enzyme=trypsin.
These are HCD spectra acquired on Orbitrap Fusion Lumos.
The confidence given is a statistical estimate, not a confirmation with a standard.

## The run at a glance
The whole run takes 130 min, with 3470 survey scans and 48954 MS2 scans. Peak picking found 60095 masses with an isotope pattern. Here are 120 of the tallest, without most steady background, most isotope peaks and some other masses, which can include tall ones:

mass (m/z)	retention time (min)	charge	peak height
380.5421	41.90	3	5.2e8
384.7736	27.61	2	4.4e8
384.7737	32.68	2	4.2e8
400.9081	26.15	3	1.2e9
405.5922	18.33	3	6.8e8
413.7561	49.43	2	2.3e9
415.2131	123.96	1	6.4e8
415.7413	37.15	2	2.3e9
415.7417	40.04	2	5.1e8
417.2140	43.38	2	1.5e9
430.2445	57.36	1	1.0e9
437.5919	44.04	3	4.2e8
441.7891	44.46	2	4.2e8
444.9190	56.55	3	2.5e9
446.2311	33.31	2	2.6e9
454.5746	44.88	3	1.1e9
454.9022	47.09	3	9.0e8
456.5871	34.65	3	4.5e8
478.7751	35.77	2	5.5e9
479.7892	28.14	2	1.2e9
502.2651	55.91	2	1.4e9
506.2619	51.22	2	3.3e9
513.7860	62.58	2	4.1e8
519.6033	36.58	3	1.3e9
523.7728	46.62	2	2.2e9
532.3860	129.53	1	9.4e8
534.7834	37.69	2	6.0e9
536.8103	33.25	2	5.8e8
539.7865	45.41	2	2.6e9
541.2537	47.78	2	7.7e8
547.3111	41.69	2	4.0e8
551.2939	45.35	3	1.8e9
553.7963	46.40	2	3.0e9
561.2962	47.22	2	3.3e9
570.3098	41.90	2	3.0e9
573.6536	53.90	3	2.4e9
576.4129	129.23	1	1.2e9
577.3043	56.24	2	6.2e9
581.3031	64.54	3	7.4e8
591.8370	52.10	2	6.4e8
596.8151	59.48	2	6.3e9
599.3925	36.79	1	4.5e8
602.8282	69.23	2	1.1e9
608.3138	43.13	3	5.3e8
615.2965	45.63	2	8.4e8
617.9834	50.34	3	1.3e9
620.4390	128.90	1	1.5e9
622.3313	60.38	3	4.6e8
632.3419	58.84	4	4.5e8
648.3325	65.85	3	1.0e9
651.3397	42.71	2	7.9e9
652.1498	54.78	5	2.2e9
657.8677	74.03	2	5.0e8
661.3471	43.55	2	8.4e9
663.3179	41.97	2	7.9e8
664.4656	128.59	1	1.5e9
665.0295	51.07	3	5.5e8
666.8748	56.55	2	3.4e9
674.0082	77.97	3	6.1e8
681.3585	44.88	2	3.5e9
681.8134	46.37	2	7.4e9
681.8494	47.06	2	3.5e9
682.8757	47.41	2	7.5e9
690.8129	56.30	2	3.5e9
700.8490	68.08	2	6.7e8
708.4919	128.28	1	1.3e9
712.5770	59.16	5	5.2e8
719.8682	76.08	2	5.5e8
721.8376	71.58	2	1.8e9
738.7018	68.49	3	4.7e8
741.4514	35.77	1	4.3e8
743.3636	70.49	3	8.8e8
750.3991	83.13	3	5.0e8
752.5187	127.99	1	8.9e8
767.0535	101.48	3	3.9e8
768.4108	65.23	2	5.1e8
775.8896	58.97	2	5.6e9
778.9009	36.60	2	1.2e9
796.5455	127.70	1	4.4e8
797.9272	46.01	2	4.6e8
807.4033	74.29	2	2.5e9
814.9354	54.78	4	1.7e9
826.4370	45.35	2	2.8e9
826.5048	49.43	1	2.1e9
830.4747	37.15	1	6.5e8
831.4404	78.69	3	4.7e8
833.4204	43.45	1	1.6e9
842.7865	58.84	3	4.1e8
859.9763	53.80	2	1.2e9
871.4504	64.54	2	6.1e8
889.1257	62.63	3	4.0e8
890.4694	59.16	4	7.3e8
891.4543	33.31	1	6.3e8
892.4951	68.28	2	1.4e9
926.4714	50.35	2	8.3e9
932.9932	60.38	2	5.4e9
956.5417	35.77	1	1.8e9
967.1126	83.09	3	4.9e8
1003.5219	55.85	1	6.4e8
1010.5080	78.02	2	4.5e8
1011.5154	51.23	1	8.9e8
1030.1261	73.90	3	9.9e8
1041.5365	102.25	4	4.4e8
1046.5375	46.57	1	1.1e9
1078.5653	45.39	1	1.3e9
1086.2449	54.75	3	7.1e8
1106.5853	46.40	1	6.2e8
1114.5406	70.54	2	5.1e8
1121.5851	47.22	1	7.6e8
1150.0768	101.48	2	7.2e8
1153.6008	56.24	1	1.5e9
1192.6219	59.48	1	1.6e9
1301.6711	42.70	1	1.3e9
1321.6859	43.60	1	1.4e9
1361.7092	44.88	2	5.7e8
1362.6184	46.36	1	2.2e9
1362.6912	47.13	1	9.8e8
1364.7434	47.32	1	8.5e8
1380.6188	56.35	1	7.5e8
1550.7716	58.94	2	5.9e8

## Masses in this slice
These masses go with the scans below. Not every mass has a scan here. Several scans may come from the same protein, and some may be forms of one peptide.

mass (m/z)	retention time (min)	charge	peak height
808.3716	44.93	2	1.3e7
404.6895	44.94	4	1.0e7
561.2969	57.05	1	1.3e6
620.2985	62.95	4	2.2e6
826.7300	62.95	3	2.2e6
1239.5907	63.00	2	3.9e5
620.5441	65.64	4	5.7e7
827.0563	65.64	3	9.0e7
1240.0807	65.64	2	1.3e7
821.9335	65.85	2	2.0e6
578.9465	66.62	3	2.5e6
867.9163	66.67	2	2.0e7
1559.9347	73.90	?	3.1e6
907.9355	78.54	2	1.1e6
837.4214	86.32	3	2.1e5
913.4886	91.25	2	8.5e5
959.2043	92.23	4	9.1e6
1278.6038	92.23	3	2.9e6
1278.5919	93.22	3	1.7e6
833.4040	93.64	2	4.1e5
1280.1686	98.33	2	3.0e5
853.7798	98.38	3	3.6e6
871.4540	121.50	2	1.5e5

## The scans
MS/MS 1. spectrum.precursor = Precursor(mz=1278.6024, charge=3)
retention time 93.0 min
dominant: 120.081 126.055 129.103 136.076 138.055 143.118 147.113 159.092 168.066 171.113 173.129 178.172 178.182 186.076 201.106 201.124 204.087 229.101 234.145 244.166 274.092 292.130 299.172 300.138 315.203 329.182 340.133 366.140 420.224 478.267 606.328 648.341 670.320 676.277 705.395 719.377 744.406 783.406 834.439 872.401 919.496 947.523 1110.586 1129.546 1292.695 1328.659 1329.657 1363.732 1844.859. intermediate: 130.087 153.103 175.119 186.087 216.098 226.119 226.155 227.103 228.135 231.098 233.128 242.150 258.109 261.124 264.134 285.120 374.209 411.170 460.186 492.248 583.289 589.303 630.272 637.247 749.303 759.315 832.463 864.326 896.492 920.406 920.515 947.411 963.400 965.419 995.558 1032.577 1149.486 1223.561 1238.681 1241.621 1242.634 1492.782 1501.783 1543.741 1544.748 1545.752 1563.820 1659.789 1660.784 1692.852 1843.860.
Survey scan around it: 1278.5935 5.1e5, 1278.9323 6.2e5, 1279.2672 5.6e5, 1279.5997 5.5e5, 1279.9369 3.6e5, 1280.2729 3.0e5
Assignments: 120.081 imm(F), 129.103 y1-H2O, 130.087 y1-NH3, 136.076 imm(Y), 143.118 a2, 147.113 y1, 153.103 b2-H2O, 159.092 imm(W), 171.113 b2, 234.145 y2, 299.172 b3, 300.138 internal PMA, 420.224 y3, 583.289 y4, 670.320 y5, 676.277 internal PMAFND, 783.406 y6, 896.492 y7, 995.558 y8, 1110.586 y9, 1238.681 y10
Top candidate: GLQPMAFNDGFYYEDKDDVQFDKDVLISYWSK - 90%
Apparently also in the isolation window: SIQYTDAGEYIC[Carbamidomethyl]TASNTIGQDSQSMYLEVQYAPK [z=3] - 201.124 b2, 244.166 y2, 315.203 y3, 329.182 b3, 478.267 y4, 492.248 b4, 606.328 y5, 705.395 y6, 834.439 y7, 947.523 y8, 965.419 b9, 1241.621 y10, 1328.659 y11, 1543.741 y13, 1843.860 y16

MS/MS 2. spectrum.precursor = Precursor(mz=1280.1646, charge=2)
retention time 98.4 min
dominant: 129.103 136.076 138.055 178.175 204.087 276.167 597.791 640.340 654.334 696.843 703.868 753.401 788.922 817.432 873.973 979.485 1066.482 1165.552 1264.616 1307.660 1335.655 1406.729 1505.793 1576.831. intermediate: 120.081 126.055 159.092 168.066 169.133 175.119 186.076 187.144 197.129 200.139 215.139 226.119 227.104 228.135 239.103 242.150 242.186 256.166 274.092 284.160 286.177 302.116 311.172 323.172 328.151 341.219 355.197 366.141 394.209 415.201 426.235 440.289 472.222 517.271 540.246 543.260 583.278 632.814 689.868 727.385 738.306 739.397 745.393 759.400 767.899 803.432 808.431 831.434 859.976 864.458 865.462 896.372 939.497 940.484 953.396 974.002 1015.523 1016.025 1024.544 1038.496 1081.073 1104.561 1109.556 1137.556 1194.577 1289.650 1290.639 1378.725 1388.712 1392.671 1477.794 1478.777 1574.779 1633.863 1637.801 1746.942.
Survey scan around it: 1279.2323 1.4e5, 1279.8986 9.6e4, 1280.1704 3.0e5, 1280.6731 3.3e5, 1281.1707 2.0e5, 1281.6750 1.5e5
Assignments: 136.076 imm(Y), 187.144 internal TL-CO, 197.129 internal TL-H2O, 215.139 internal TL, 227.104 internal PE, 228.135 internal VAG, 239.103 y2, 242.150 internal AGL, 242.186 b2, 256.166 internal LAA, 286.177 internal TLA, 328.151 internal PET, 341.219 internal AGLV, 654.334 b13++, 703.868 b14++, 753.401 b15++, 788.922 b16++, 808.431 b17-H2O++, 817.432 b17++, 864.458 b8, 865.462 b18-NH3++, 873.973 b18++, 939.497 b19++, 974.002 b20-H2O++, 979.485 b9, 1081.073 b22-H2O++, 1109.556 a11, 1137.556 b11, 1194.577 b12, 1289.650 b13-H2O, 1290.639 b13-NH3, 1307.660 b13, 1378.725 a14, 1388.712 b14-H2O, 1406.729 b14, 1477.794 a15, 1505.793 b15, 1576.831 b16, 1633.863 b17, 1746.942 b18
Top candidate: KLPETGTHDSAGLVVAGLMSTLAAYG - 99%

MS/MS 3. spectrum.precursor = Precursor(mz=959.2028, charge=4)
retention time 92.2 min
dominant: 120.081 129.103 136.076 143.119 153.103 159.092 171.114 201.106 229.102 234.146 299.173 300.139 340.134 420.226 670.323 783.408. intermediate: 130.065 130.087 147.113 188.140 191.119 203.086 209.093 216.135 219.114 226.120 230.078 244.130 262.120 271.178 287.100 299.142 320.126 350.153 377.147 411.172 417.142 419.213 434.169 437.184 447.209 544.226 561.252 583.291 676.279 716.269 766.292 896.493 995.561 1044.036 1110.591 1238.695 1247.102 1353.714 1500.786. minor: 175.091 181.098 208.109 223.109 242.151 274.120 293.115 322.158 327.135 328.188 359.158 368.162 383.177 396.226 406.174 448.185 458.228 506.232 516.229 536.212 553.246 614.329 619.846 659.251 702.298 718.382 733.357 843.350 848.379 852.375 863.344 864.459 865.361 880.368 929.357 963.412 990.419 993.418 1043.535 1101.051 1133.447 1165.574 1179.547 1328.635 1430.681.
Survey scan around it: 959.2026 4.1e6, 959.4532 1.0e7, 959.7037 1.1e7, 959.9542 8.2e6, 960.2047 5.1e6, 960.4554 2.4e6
Same neutral mass as scan 1, in a different charge state. Recurring here: scan 1's y3, y4, y5, y6, y7, y8, y9 and y10.
Assignments: 120.081 imm(F), 129.103 y1-H2O, 130.087 y1-NH3, 136.076 imm(Y), 143.119 a2, 147.113 y1, 153.103 b2-H2O, 159.092 imm(W), 171.114 b2, 175.091 internal MA-CO, 191.119 internal AF-CO, 201.106 internal PM-CO, 203.086 internal MA, 216.135 y2-H2O, 219.114 internal AF, 226.120 internal QP, 229.102 internal PM, 230.078 internal ND, 234.146 y2, 242.151 internal LQ, 244.130 internal DK, 262.120 internal FN, 271.178 a3, 274.120 internal WS, 287.100 internal NDG, 293.115 internal YE, 299.142 internal YY-CO, 299.173 b3, 300.139 internal PMA, 320.126 internal DGF, 322.158 internal YW-CO, 327.135 internal YY, 328.188 internal DVL, 350.153 internal YW, 359.158 internal DKD, 368.162 internal GFY, 377.147 internal FND, 396.226 b4, 420.226 y3, 434.169 internal FNDG, 437.184 internal SYW, 447.209 internal PMAF, 448.185 internal AFND, 458.228 internal KDDV, 561.252 internal PMAFN, 583.291 y4, 619.846 y10++, 670.323 y5, 676.279 internal PMAFND, 783.408 y6, 864.459 y14++, 896.493 y7, 995.561 y8, 1043.535 y17++, 1044.036 y17++ isotope, 1101.051 y18++, 1110.591 y9, 1165.574 y19++, 1238.695 y10, 1247.102 y20++, 1328.635 y21++, 1353.714 y11, 1430.681 y23++, 1500.786 y12
Top candidate: GLQPMAFNDGFYYEDKDDVQFDKDVLISYWSK - 99%

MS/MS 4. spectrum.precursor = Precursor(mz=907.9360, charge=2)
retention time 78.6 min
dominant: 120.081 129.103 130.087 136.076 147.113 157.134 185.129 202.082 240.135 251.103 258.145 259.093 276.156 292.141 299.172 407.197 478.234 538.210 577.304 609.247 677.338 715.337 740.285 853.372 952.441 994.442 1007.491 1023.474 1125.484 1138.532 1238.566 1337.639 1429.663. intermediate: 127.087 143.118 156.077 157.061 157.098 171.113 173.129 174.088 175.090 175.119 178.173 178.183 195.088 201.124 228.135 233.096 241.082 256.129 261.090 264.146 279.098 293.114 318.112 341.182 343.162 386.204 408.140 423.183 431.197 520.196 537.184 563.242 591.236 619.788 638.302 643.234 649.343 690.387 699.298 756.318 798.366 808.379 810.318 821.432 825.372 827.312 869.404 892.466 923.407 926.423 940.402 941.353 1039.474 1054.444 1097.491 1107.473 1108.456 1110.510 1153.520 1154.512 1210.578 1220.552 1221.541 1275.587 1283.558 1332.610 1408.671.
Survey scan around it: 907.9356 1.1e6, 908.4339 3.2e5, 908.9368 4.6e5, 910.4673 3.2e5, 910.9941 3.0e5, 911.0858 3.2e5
Assignments: 129.103 y1-H2O, 130.087 y1-NH3, 143.118 internal VA-CO, 147.113 y1, 157.134 a2, 171.113 internal VA, 174.088 internal NS-CO, 185.129 b2, 195.088 internal GH, 202.082 internal NS, 228.135 internal IN, 233.096 internal ME-CO, 258.145 y2-H2O, 261.090 internal ME, 276.156 y2, 292.141 internal PGH, 299.172 b3, 318.112 internal MDA, 386.204 b4, 407.197 y3, 423.183 internal PGHM, 431.197 internal DAML, 478.234 y4, 538.210 internal PGHMD, 563.242 b11++, 577.304 y5, 609.247 internal PGHMDA, 619.788 b12++, 638.302 y11++, 649.343 a7, 677.338 b7, 690.387 y6, 715.337 y13++, 808.379 b8, 821.432 y7, 892.466 y8, 923.407 b9, 994.442 b10, 1007.491 y9, 1097.491 a11, 1107.473 b11-H2O, 1108.456 b11-NH3, 1125.484 b11, 1138.532 y10, 1210.578 a12, 1220.552 b12-H2O, 1221.541 b12-NH3, 1238.566 b12, 1275.587 y11, 1332.610 y12, 1337.639 b13, 1408.671 b14, 1429.663 y13
Top candidate: AINSPGHMDAMLVAMEK - 99%

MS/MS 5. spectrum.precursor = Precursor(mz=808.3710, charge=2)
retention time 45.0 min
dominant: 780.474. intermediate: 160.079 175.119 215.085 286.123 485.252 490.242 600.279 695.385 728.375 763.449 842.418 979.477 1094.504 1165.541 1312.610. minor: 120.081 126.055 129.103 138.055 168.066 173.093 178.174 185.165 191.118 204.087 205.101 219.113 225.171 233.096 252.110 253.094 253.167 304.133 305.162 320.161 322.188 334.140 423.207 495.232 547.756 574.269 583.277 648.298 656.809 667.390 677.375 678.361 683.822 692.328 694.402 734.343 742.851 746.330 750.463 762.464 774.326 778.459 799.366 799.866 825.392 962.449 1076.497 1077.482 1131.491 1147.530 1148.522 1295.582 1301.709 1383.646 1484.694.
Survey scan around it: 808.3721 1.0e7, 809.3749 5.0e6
Assignments: 120.081 imm(F), 173.093 internal TA, 175.119 y1, 191.118 internal AF-CO, 205.101 a2, 215.085 b2-H2O, 219.113 internal AF, 233.096 b2, 252.110 internal HN, 253.094 internal DH, 286.123 b3-H2O, 304.133 b3, 305.162 y2-NH3, 320.161 internal TAF, 322.188 y2, 334.140 internal FAD, 485.252 y3, 490.242 y7++, 495.232 internal DHNK, 547.756 y8++, 574.269 y9-H2O++, 583.277 y9++, 600.279 y4, 648.298 y10-NH3++, 656.809 y10++, 692.328 y11++, 728.375 y5, 734.343 y12-NH3++, 742.851 y12++, 746.330 a7, 774.326 b7, 799.366 parent-H2O++, 799.866 parent-NH3++, 825.392 y6-NH3, 842.418 y6, 962.449 y7-NH3, 979.477 y7, 1076.497 y8-H2O, 1077.482 y8-NH3, 1094.504 y8, 1131.491 b10, 1147.530 y9-H2O, 1148.522 y9-NH3, 1165.541 y9, 1295.582 y10-NH3, 1312.610 y10, 1383.646 y11, 1484.694 y12
Top candidate: MTAFADHNKDYFR - 99%

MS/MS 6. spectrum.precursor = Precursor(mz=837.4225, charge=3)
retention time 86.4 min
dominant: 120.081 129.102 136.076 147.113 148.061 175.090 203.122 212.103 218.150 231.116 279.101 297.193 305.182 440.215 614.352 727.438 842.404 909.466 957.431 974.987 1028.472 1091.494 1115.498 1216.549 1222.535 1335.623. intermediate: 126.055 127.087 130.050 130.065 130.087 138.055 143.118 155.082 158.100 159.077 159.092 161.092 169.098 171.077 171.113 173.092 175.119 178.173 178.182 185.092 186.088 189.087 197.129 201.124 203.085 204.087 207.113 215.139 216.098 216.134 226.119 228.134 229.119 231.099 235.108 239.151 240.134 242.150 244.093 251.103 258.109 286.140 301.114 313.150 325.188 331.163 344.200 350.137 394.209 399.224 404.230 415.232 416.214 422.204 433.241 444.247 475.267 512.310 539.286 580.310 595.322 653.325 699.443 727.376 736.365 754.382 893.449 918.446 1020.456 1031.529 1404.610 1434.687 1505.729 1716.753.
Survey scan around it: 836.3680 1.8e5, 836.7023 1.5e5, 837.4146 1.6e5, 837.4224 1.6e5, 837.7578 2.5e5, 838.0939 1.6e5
Assignments: 130.050 y1-H2O, 148.061 y1, 216.134 b2, 279.101 y2, 313.150 b3-H2O, 331.163 b3, 350.137 y3, 444.247 b4, 614.352 b6, 699.443 a7, 727.438 b7, 909.466 b18++, 974.987 b19++, 1031.529 b20++
Top candidate: SKDIGLIPAINSPGHMDAMLVAME - 90%

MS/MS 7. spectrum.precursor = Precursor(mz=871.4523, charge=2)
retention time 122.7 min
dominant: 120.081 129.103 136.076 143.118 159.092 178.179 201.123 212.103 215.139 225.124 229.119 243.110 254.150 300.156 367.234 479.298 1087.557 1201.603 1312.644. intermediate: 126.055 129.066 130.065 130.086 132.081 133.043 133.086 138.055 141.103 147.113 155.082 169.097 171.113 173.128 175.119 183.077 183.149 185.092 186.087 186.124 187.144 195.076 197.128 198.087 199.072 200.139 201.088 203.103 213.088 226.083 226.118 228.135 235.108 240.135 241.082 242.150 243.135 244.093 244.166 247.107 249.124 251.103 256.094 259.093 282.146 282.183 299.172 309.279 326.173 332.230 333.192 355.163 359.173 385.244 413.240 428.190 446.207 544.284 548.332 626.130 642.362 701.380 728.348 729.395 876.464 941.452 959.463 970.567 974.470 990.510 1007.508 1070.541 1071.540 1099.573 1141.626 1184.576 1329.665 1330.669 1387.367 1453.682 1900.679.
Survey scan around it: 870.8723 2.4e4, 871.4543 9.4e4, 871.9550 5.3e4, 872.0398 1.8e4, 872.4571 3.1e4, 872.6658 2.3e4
Assignments: 120.081 imm(F), 129.103 y1-H2O, 130.086 y1-NH3, 136.076 imm(Y), 147.113 y1, 215.139 a2, 225.124 b2-H2O, 243.135 b2, 282.146 b3-H2O, 299.172 internal GIQ, 300.156 b3, 332.230 y3, 333.192 internal FGK, 359.173 internal PNF, 385.244 a4, 413.240 b4, 446.207 internal PNFS, 479.298 y4, 544.284 y9++, 642.362 y5, 729.395 y6, 876.464 y7, 990.510 y8, 1070.541 y9-NH3, 1071.540 y9-NH3 isotope, 1087.557 y9, 1184.576 y10-NH3, 1201.603 y10, 1312.644 y11-NH3, 1329.665 y11, 1330.669 y11 isotope
Top candidate: ELGIQNPNFSYFGKK - 99%

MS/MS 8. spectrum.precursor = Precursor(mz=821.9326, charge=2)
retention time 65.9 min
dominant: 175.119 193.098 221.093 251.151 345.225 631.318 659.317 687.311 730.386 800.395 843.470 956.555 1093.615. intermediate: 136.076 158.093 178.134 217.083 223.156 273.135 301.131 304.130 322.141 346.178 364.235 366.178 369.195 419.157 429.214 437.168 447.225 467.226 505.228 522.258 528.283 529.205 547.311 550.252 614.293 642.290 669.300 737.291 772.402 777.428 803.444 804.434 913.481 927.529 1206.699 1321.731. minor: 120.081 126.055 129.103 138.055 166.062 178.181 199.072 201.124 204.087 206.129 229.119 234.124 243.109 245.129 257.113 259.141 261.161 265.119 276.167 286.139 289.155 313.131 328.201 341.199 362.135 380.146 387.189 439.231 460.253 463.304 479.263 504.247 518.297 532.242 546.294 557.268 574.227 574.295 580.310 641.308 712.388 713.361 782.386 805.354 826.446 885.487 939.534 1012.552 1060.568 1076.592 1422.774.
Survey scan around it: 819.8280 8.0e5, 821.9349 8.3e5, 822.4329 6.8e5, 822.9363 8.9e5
Assignments: 136.076 imm(Y), 158.093 y1-NH3, 175.119 y1, 193.098 a2, 199.072 internal TD-H2O, 201.124 internal DL-CO, 217.083 internal TD, 221.093 b2, 223.156 internal LH-CO, 229.119 internal DL, 251.151 internal LH, 265.119 internal YT, 286.139 internal DGL, 304.130 b3-H2O, 322.141 b3, 328.201 y3-NH3, 345.225 y3, 362.135 internal YTD-H2O, 364.235 internal LHL, 366.178 internal DLH, 380.146 internal YTD, 419.157 b4-H2O, 437.168 b4, 460.253 y4, 463.304 internal HLLV, 467.226 internal TDLH, 479.263 internal DLHL, 522.258 a5, 532.242 b5-H2O, 547.311 y10++, 550.252 b5, 557.268 y5-NH3, 574.295 y5, 614.293 y6-NH3, 631.318 y6, 641.308 b12-NH3++, 659.317 a6, 669.300 b6-H2O, 687.311 b6, 713.361 y7-NH3, 730.386 y7, 772.402 a7, 782.386 b7-H2O, 800.395 b7, 826.446 y8-NH3, 843.470 y8, 885.487 a8, 913.481 b8, 939.534 y9-NH3, 956.555 y9, 1012.552 b9, 1076.592 y10-NH3, 1093.615 y10, 1206.699 y11, 1321.731 y12, 1422.774 y13
Top candidate: GYTDLHLLVGNDGLR - 99%

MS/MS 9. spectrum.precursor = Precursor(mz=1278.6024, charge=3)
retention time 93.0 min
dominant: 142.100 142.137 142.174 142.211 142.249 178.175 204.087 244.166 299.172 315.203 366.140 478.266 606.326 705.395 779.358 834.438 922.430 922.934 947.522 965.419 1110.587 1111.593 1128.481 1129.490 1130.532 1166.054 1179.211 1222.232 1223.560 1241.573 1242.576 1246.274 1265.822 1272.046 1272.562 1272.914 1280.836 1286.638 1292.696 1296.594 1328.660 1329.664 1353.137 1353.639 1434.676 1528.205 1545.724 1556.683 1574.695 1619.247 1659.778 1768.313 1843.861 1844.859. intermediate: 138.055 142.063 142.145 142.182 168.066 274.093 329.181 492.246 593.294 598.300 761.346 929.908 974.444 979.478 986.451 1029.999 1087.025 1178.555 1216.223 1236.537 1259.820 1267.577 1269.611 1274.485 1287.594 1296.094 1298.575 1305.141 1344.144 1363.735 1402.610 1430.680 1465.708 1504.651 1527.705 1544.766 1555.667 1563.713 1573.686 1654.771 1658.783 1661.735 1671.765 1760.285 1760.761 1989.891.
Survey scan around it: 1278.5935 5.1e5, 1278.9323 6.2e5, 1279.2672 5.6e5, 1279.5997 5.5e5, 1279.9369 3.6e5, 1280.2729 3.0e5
Same neutral mass as scan 3, in a different charge state. Recurring here: scan 3's b3, y9 and y23++.
Assignments: 299.172 b3, 598.300 b6, 929.908 b16-H2O++, 974.444 b9, 979.478 y16++, 1110.587 y9, 1111.593 y9 isotope, 1179.211 y29+++, 1272.914 parent-NH3+++, 1430.680 y23++, 1504.651 b13, 1768.313 y29++
Top candidate: GLQPMAFNDGFYYEDKDDVQFDKDVLISYWSK - 60%
Apparently also in the isolation window: SIQYTDAGEYIC[Carbamidomethyl]TASNTIGQDSQSMYLEVQYAPK [z=3] - 244.166 y2, 315.203 y3, 329.181 b3, 478.266 y4, 492.246 b4, 593.294 b5, 606.326 y5, 705.395 y6, 779.358 b7, 834.438 y7, 947.522 y8, 965.419 b9, 1241.573 b11, 1328.660 y11, 1573.686 b14, 1658.783 y14, 1843.861 y16

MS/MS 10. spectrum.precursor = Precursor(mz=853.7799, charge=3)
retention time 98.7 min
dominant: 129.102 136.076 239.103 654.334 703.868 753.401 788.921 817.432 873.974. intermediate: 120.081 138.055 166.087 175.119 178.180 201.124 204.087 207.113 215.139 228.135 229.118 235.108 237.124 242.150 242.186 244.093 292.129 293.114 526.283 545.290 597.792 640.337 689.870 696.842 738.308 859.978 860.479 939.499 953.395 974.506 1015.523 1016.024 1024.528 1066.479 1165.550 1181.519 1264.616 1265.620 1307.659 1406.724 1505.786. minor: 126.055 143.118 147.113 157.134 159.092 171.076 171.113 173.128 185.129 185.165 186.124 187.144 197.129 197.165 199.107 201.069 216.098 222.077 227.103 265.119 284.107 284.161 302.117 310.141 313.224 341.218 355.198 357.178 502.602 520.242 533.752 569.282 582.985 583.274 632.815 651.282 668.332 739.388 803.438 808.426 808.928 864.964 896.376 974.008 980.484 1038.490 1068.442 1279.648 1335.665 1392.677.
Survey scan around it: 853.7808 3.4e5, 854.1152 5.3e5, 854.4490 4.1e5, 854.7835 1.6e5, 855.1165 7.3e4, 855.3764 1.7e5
The same neutral mass as scan 2, at another charge and at about the same time. Shared peaks include that scan's b14++, b15, b15++, b16++, b17++, b18++, b19++ and y2.
Assignments: 136.076 imm(Y), 143.118 internal GL-CO, 157.134 internal LA-CO, 171.113 internal GL, 185.129 internal LA, 187.144 internal TL-CO, 197.129 internal TL-H2O, 199.107 internal PE-CO, 207.113 internal AY-CO, 215.139 internal TL, 216.098 internal SAG, 227.103 internal PE, 228.135 internal VAG, 235.108 internal AY, 239.103 y2, 242.150 internal AGL, 242.186 b2, 292.129 y3-H2O, 310.141 y3, 341.218 internal AGLV, 355.198 b7-H2O++, 569.282 b11++, 597.792 b12++, 654.334 b13++, 703.868 b14++, 753.401 b15++, 788.921 b16++, 808.426 b17-H2O++, 808.928 b17-H2O++ isotope, 817.432 b17++, 864.964 b18-H2O++, 873.974 b18++, 939.499 b19++, 974.008 b20-H2O++, 974.506 b20-NH3++, 1024.528 b21-H2O++, 1307.659 b13, 1406.724 b14, 1505.786 b15
Top candidate: KLPETGTHDSAGLVVAGLMSTLAAYG - 99%

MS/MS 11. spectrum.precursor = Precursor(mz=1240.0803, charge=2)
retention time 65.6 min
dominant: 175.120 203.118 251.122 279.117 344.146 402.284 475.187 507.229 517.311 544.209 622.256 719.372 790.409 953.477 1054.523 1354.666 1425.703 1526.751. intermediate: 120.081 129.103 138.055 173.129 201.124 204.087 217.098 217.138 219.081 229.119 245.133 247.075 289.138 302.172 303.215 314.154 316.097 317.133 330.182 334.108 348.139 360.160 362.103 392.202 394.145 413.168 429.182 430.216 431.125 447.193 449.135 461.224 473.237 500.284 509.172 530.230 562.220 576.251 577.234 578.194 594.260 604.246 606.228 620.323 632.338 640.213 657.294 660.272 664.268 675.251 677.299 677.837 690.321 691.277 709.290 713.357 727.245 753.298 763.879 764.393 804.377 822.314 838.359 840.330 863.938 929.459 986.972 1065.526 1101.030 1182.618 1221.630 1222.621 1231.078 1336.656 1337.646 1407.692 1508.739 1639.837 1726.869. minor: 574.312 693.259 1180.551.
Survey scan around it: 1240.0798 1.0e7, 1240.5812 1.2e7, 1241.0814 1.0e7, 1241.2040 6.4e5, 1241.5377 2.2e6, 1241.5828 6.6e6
Assignments: 120.081 imm(F), 173.129 internal SI-CO, 175.120 y1, 201.124 internal SI, 217.138 internal ML-CO, 219.081 internal MS, 229.119 internal LD, 245.133 internal ML, 247.075 internal DM, 251.122 a2, 279.117 b2, 302.172 internal SIT, 303.215 y2, 316.097 internal DMS-H2O, 334.108 internal DMS, 344.146 internal LDD, 360.160 internal MLD, 362.103 internal DDM, 392.202 b3, 402.284 y3, 447.193 internal DMSI, 449.135 internal DDMS, 475.187 internal MLDD, 500.284 y4-NH3, 507.229 b4, 517.311 y4, 594.260 a5, 604.246 b5-H2O, 620.323 y11++, 622.256 b5, 632.338 y5, 677.837 y12++, 713.357 y13++, 719.372 y6, 753.298 b6, 763.879 y14++, 790.409 y7, 822.314 b7-H2O, 840.330 b7, 863.938 y16++, 929.459 y17++, 953.477 y8, 986.972 y18++, 1054.523 y9, 1101.030 y20++, 1182.618 y10, 1221.630 y11-H2O, 1222.621 y11-NH3, 1231.078 parent-H2O++, 1336.656 y12-H2O, 1337.646 y12-NH3, 1354.666 y12, 1407.692 y13-H2O, 1425.703 y13, 1508.739 y14-H2O, 1526.751 y14, 1639.837 y15, 1726.869 y16
Top candidate: FMLDDMSITAN[Deamidated]GKTYASDDVKR - 98%

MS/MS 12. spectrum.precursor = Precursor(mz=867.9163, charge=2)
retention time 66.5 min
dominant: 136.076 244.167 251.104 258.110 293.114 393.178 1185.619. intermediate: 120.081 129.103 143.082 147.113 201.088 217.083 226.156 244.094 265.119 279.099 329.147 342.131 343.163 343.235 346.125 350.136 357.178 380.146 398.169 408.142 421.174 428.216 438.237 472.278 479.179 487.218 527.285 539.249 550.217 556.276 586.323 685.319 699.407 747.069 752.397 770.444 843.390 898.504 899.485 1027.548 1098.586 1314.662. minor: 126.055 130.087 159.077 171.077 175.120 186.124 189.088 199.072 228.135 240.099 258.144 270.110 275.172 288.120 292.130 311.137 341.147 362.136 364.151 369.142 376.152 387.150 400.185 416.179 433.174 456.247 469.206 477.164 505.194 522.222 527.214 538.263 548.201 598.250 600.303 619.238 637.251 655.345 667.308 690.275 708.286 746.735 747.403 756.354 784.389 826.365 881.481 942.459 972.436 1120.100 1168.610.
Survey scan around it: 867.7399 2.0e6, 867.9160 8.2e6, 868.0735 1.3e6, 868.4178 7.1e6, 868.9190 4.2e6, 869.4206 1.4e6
Assignments: 129.103 y1-H2O, 130.087 y1-NH3, 136.076 imm(Y), 143.082 b2, 147.113 y1, 159.077 internal SA, 189.088 internal ES-CO, 199.072 internal ES-H2O, 201.088 internal AE, 217.083 internal ES, 226.156 y2-H2O, 228.135 internal LN, 240.099 b3-H2O, 244.094 internal NE, 244.167 y2, 251.104 internal DY-CO, 258.110 b3, 265.119 internal YE-CO, 270.110 internal ESA-H2O, 279.099 internal DY, 288.120 internal ESA, 293.114 internal YE, 311.137 internal AEQ-H2O, 329.147 internal AEQ, 343.163 internal NEV, 343.235 y3, 350.136 internal ADY, 357.178 internal LNE, 362.136 internal YES-H2O, 380.146 internal YES, 393.178 a4, 400.185 internal AEQA, 408.142 internal DYE, 416.179 internal SAEQ, 421.174 b4, 428.216 internal ALNE, 456.247 internal LNEV, 472.278 y4, 479.179 internal ADYE, 522.222 a5, 550.217 b5, 586.323 y5, 619.238 b6-H2O, 637.251 b6, 690.275 b7-H2O, 699.407 y6, 708.286 b7, 770.444 y7, 881.481 y8-NH3, 898.504 y8, 1027.548 y9, 1098.586 y10, 1185.619 y11, 1314.662 y12
Top candidate: AADYESAEQALNEVPK - 99%

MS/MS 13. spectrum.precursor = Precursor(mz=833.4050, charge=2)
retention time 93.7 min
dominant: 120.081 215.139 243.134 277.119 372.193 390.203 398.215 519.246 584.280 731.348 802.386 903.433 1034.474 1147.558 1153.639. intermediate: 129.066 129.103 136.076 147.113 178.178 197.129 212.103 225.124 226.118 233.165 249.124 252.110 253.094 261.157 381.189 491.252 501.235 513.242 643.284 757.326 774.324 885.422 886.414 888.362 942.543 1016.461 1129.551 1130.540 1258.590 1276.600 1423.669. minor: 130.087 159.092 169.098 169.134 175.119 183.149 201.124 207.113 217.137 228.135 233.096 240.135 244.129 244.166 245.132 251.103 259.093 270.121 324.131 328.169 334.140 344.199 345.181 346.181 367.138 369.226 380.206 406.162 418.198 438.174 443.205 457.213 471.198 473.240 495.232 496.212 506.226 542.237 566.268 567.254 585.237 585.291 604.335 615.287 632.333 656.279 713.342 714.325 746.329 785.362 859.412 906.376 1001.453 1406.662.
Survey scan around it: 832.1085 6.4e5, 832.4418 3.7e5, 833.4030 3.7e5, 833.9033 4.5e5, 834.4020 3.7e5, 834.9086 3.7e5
Assignments: 120.081 imm(F), 129.103 y1-H2O, 130.087 y1-NH3, 147.113 y1, 215.139 a2, 217.137 internal LM-CO, 225.124 b2-H2O, 233.096 internal MT, 243.134 b2, 244.129 y2-NH3, 245.132 internal LM, 249.124 internal FE-CO, 252.110 internal HN, 253.094 internal DH, 261.157 y2, 277.119 internal FE, 324.131 internal ADH, 328.169 internal LMT-H2O, 334.140 internal FAD, 346.181 internal LMT, 367.138 internal DHN, 372.193 b3-H2O, 380.206 y3-H2O, 381.189 y3-NH3, 390.203 b3, 398.215 y3, 438.174 internal ADHN, 471.198 internal FADH, 491.252 a4, 495.232 y4-H2O, 496.212 y4-NH3, 501.235 b4-H2O, 513.242 y4, 519.246 b4, 566.268 y5-H2O, 567.254 y5-NH3, 584.280 y5, 604.335 a5, 632.333 b5, 713.342 y6-H2O, 714.325 y6-NH3, 731.348 y6, 785.362 y7-NH3, 802.386 y7, 885.422 y8-H2O, 886.414 y8-NH3, 903.433 y8, 1016.461 y9-H2O, 1034.474 y9, 1129.551 y10-H2O, 1130.540 y10-NH3, 1147.558 y10, 1258.590 y11-H2O, 1276.600 y11, 1423.669 y12
Top candidate: EIFELMTAFADHNK - 99%

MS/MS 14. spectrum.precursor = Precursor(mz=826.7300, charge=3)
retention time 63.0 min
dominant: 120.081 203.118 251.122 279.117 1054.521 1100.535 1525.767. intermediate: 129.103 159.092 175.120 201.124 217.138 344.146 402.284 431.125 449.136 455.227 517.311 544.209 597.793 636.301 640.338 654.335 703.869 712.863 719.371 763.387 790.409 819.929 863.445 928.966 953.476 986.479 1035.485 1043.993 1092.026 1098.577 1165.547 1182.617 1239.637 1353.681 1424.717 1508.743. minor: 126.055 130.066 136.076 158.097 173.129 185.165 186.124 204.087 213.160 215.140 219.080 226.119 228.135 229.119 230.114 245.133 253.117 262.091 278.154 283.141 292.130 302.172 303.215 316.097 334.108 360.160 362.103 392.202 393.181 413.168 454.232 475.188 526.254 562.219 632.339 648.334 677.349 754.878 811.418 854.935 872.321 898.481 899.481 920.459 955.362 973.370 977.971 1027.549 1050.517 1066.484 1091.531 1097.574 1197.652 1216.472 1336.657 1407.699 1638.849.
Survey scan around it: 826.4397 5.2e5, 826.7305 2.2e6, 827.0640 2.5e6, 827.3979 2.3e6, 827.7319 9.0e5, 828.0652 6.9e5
Relative to scan 11, this peptide measures about 0.98 Da lighter. The peaks in common include scan 11's y3, y4, y5, y6, y7, y8, y9 and y10. Shifted by that mass, divided by the ion's charge: scan 11's y12 to 1353.681, y12++ to 677.349, y13 to 1424.717, y13++ to 712.863, y14 to 1525.767.
Assignments: 120.081 imm(F), 136.076 imm(Y), 173.129 internal SI-CO, 175.120 y1, 186.124 internal GK, 201.124 internal SI, 215.140 internal IT, 217.138 internal ML-CO, 219.080 internal MS, 229.119 internal LD, 245.133 internal ML, 251.122 a2, 279.117 b2, 302.172 internal SIT, 303.215 y2, 316.097 internal DMS-H2O, 334.108 internal DMS, 344.146 internal LDD, 360.160 internal MLD, 362.103 internal DDM, 392.202 b3, 402.284 y3, 449.136 internal DDMS, 475.188 internal MLDD, 517.311 y4, 632.339 y5, 677.349 y12++, 712.863 y13++, 719.371 y6, 754.878 y14-NH3++, 763.387 y14++, 790.409 y7, 811.418 y15-NH3++, 819.929 y15++, 854.935 y16-NH3++, 863.445 y16++, 920.459 y17-NH3++, 928.966 y17++, 953.476 y8, 977.971 y18-NH3++, 986.479 y18++, 1035.485 y19-NH3++, 1043.993 y19++, 1054.521 y9, 1091.531 y20-H2O++, 1092.026 y20-NH3++, 1100.535 y20++, 1182.617 y10, 1239.637 y11, 1336.657 y12-NH3, 1353.681 y12, 1407.699 y13-NH3, 1424.717 y13, 1508.743 y14-NH3, 1525.767 y14, 1638.849 y15
Top candidate: FMLDDMSITANGKTYASDDVKR - 99%

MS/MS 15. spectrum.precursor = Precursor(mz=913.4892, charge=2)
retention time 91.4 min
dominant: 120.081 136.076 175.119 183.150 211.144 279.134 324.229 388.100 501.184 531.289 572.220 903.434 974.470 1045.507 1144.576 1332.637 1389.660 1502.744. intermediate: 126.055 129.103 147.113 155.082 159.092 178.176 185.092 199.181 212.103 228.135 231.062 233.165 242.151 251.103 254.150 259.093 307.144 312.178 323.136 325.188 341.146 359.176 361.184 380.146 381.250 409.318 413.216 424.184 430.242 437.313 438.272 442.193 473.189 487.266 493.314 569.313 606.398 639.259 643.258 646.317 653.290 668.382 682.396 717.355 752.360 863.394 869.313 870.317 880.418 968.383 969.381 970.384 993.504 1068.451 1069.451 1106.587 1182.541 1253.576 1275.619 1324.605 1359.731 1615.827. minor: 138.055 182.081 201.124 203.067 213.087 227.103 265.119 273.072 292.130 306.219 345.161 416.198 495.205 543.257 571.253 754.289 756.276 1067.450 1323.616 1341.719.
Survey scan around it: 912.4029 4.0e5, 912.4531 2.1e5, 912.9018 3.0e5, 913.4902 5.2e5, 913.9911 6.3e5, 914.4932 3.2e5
Assignments: 159.092 imm(W), 175.119 y1, 183.150 a2, 185.092 internal PS, 211.144 b2, 228.135 internal IGG, 242.151 internal VAA, 306.219 b3-H2O, 324.229 b3, 345.161 internal GGMV, 359.176 internal IGGM, 381.250 internal PIIG, 409.318 a4, 413.216 y4-NH3, 430.242 y4, 437.313 b4, 438.272 internal PIIGG, 531.289 y5, 569.313 internal PIIGGM, 646.317 y6, 682.396 b7, 717.355 y7, 903.434 y8, 974.470 y9, 1045.507 y10, 1144.576 y11, 1275.619 y12, 1332.637 y13, 1389.660 y14, 1502.744 y15, 1615.827 y16
Top candidate: IPIIGGMVAAWADTPSAR - 99%

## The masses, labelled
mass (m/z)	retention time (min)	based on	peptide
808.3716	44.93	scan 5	MTAFADHNKDYFR
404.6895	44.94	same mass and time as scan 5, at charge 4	MTAFADHNKDYFR
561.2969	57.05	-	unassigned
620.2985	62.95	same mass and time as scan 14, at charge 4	FMLDDMSITANGKTYASDDVKR
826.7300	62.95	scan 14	FMLDDMSITANGKTYASDDVKR
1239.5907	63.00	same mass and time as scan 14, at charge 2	FMLDDMSITANGKTYASDDVKR
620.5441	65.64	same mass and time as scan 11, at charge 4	FMLDDMSITAN[Deamidated]GKTYASDDVKR
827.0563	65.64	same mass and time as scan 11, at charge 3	FMLDDMSITAN[Deamidated]GKTYASDDVKR
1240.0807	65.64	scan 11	FMLDDMSITAN[Deamidated]GKTYASDDVKR
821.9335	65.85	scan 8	GYTDLHLLVGNDGLR
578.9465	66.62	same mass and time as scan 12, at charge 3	AADYESAEQALNEVPK
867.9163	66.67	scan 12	AADYESAEQALNEVPK
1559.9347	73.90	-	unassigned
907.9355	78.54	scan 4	AINSPGHMDAMLVAMEK
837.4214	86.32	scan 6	SKDIGLIPAINSPGHMDAMLVAME
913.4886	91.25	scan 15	IPIIGGMVAAWADTPSAR
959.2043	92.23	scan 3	GLQPMAFNDGFYYEDKDDVQFDKDVLISYWSK
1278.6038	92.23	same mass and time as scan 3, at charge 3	GLQPMAFNDGFYYEDKDDVQFDKDVLISYWSK
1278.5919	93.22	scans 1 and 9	GLQPMAFNDGFYYEDKDDVQFDKDVLISYWSK
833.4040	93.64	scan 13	EIFELMTAFADHNK
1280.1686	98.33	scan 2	KLPETGTHDSAGLVVAGLMSTLAAYG
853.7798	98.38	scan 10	KLPETGTHDSAGLVVAGLMSTLAAYG
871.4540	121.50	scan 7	ELGIQNPNFSYFGKK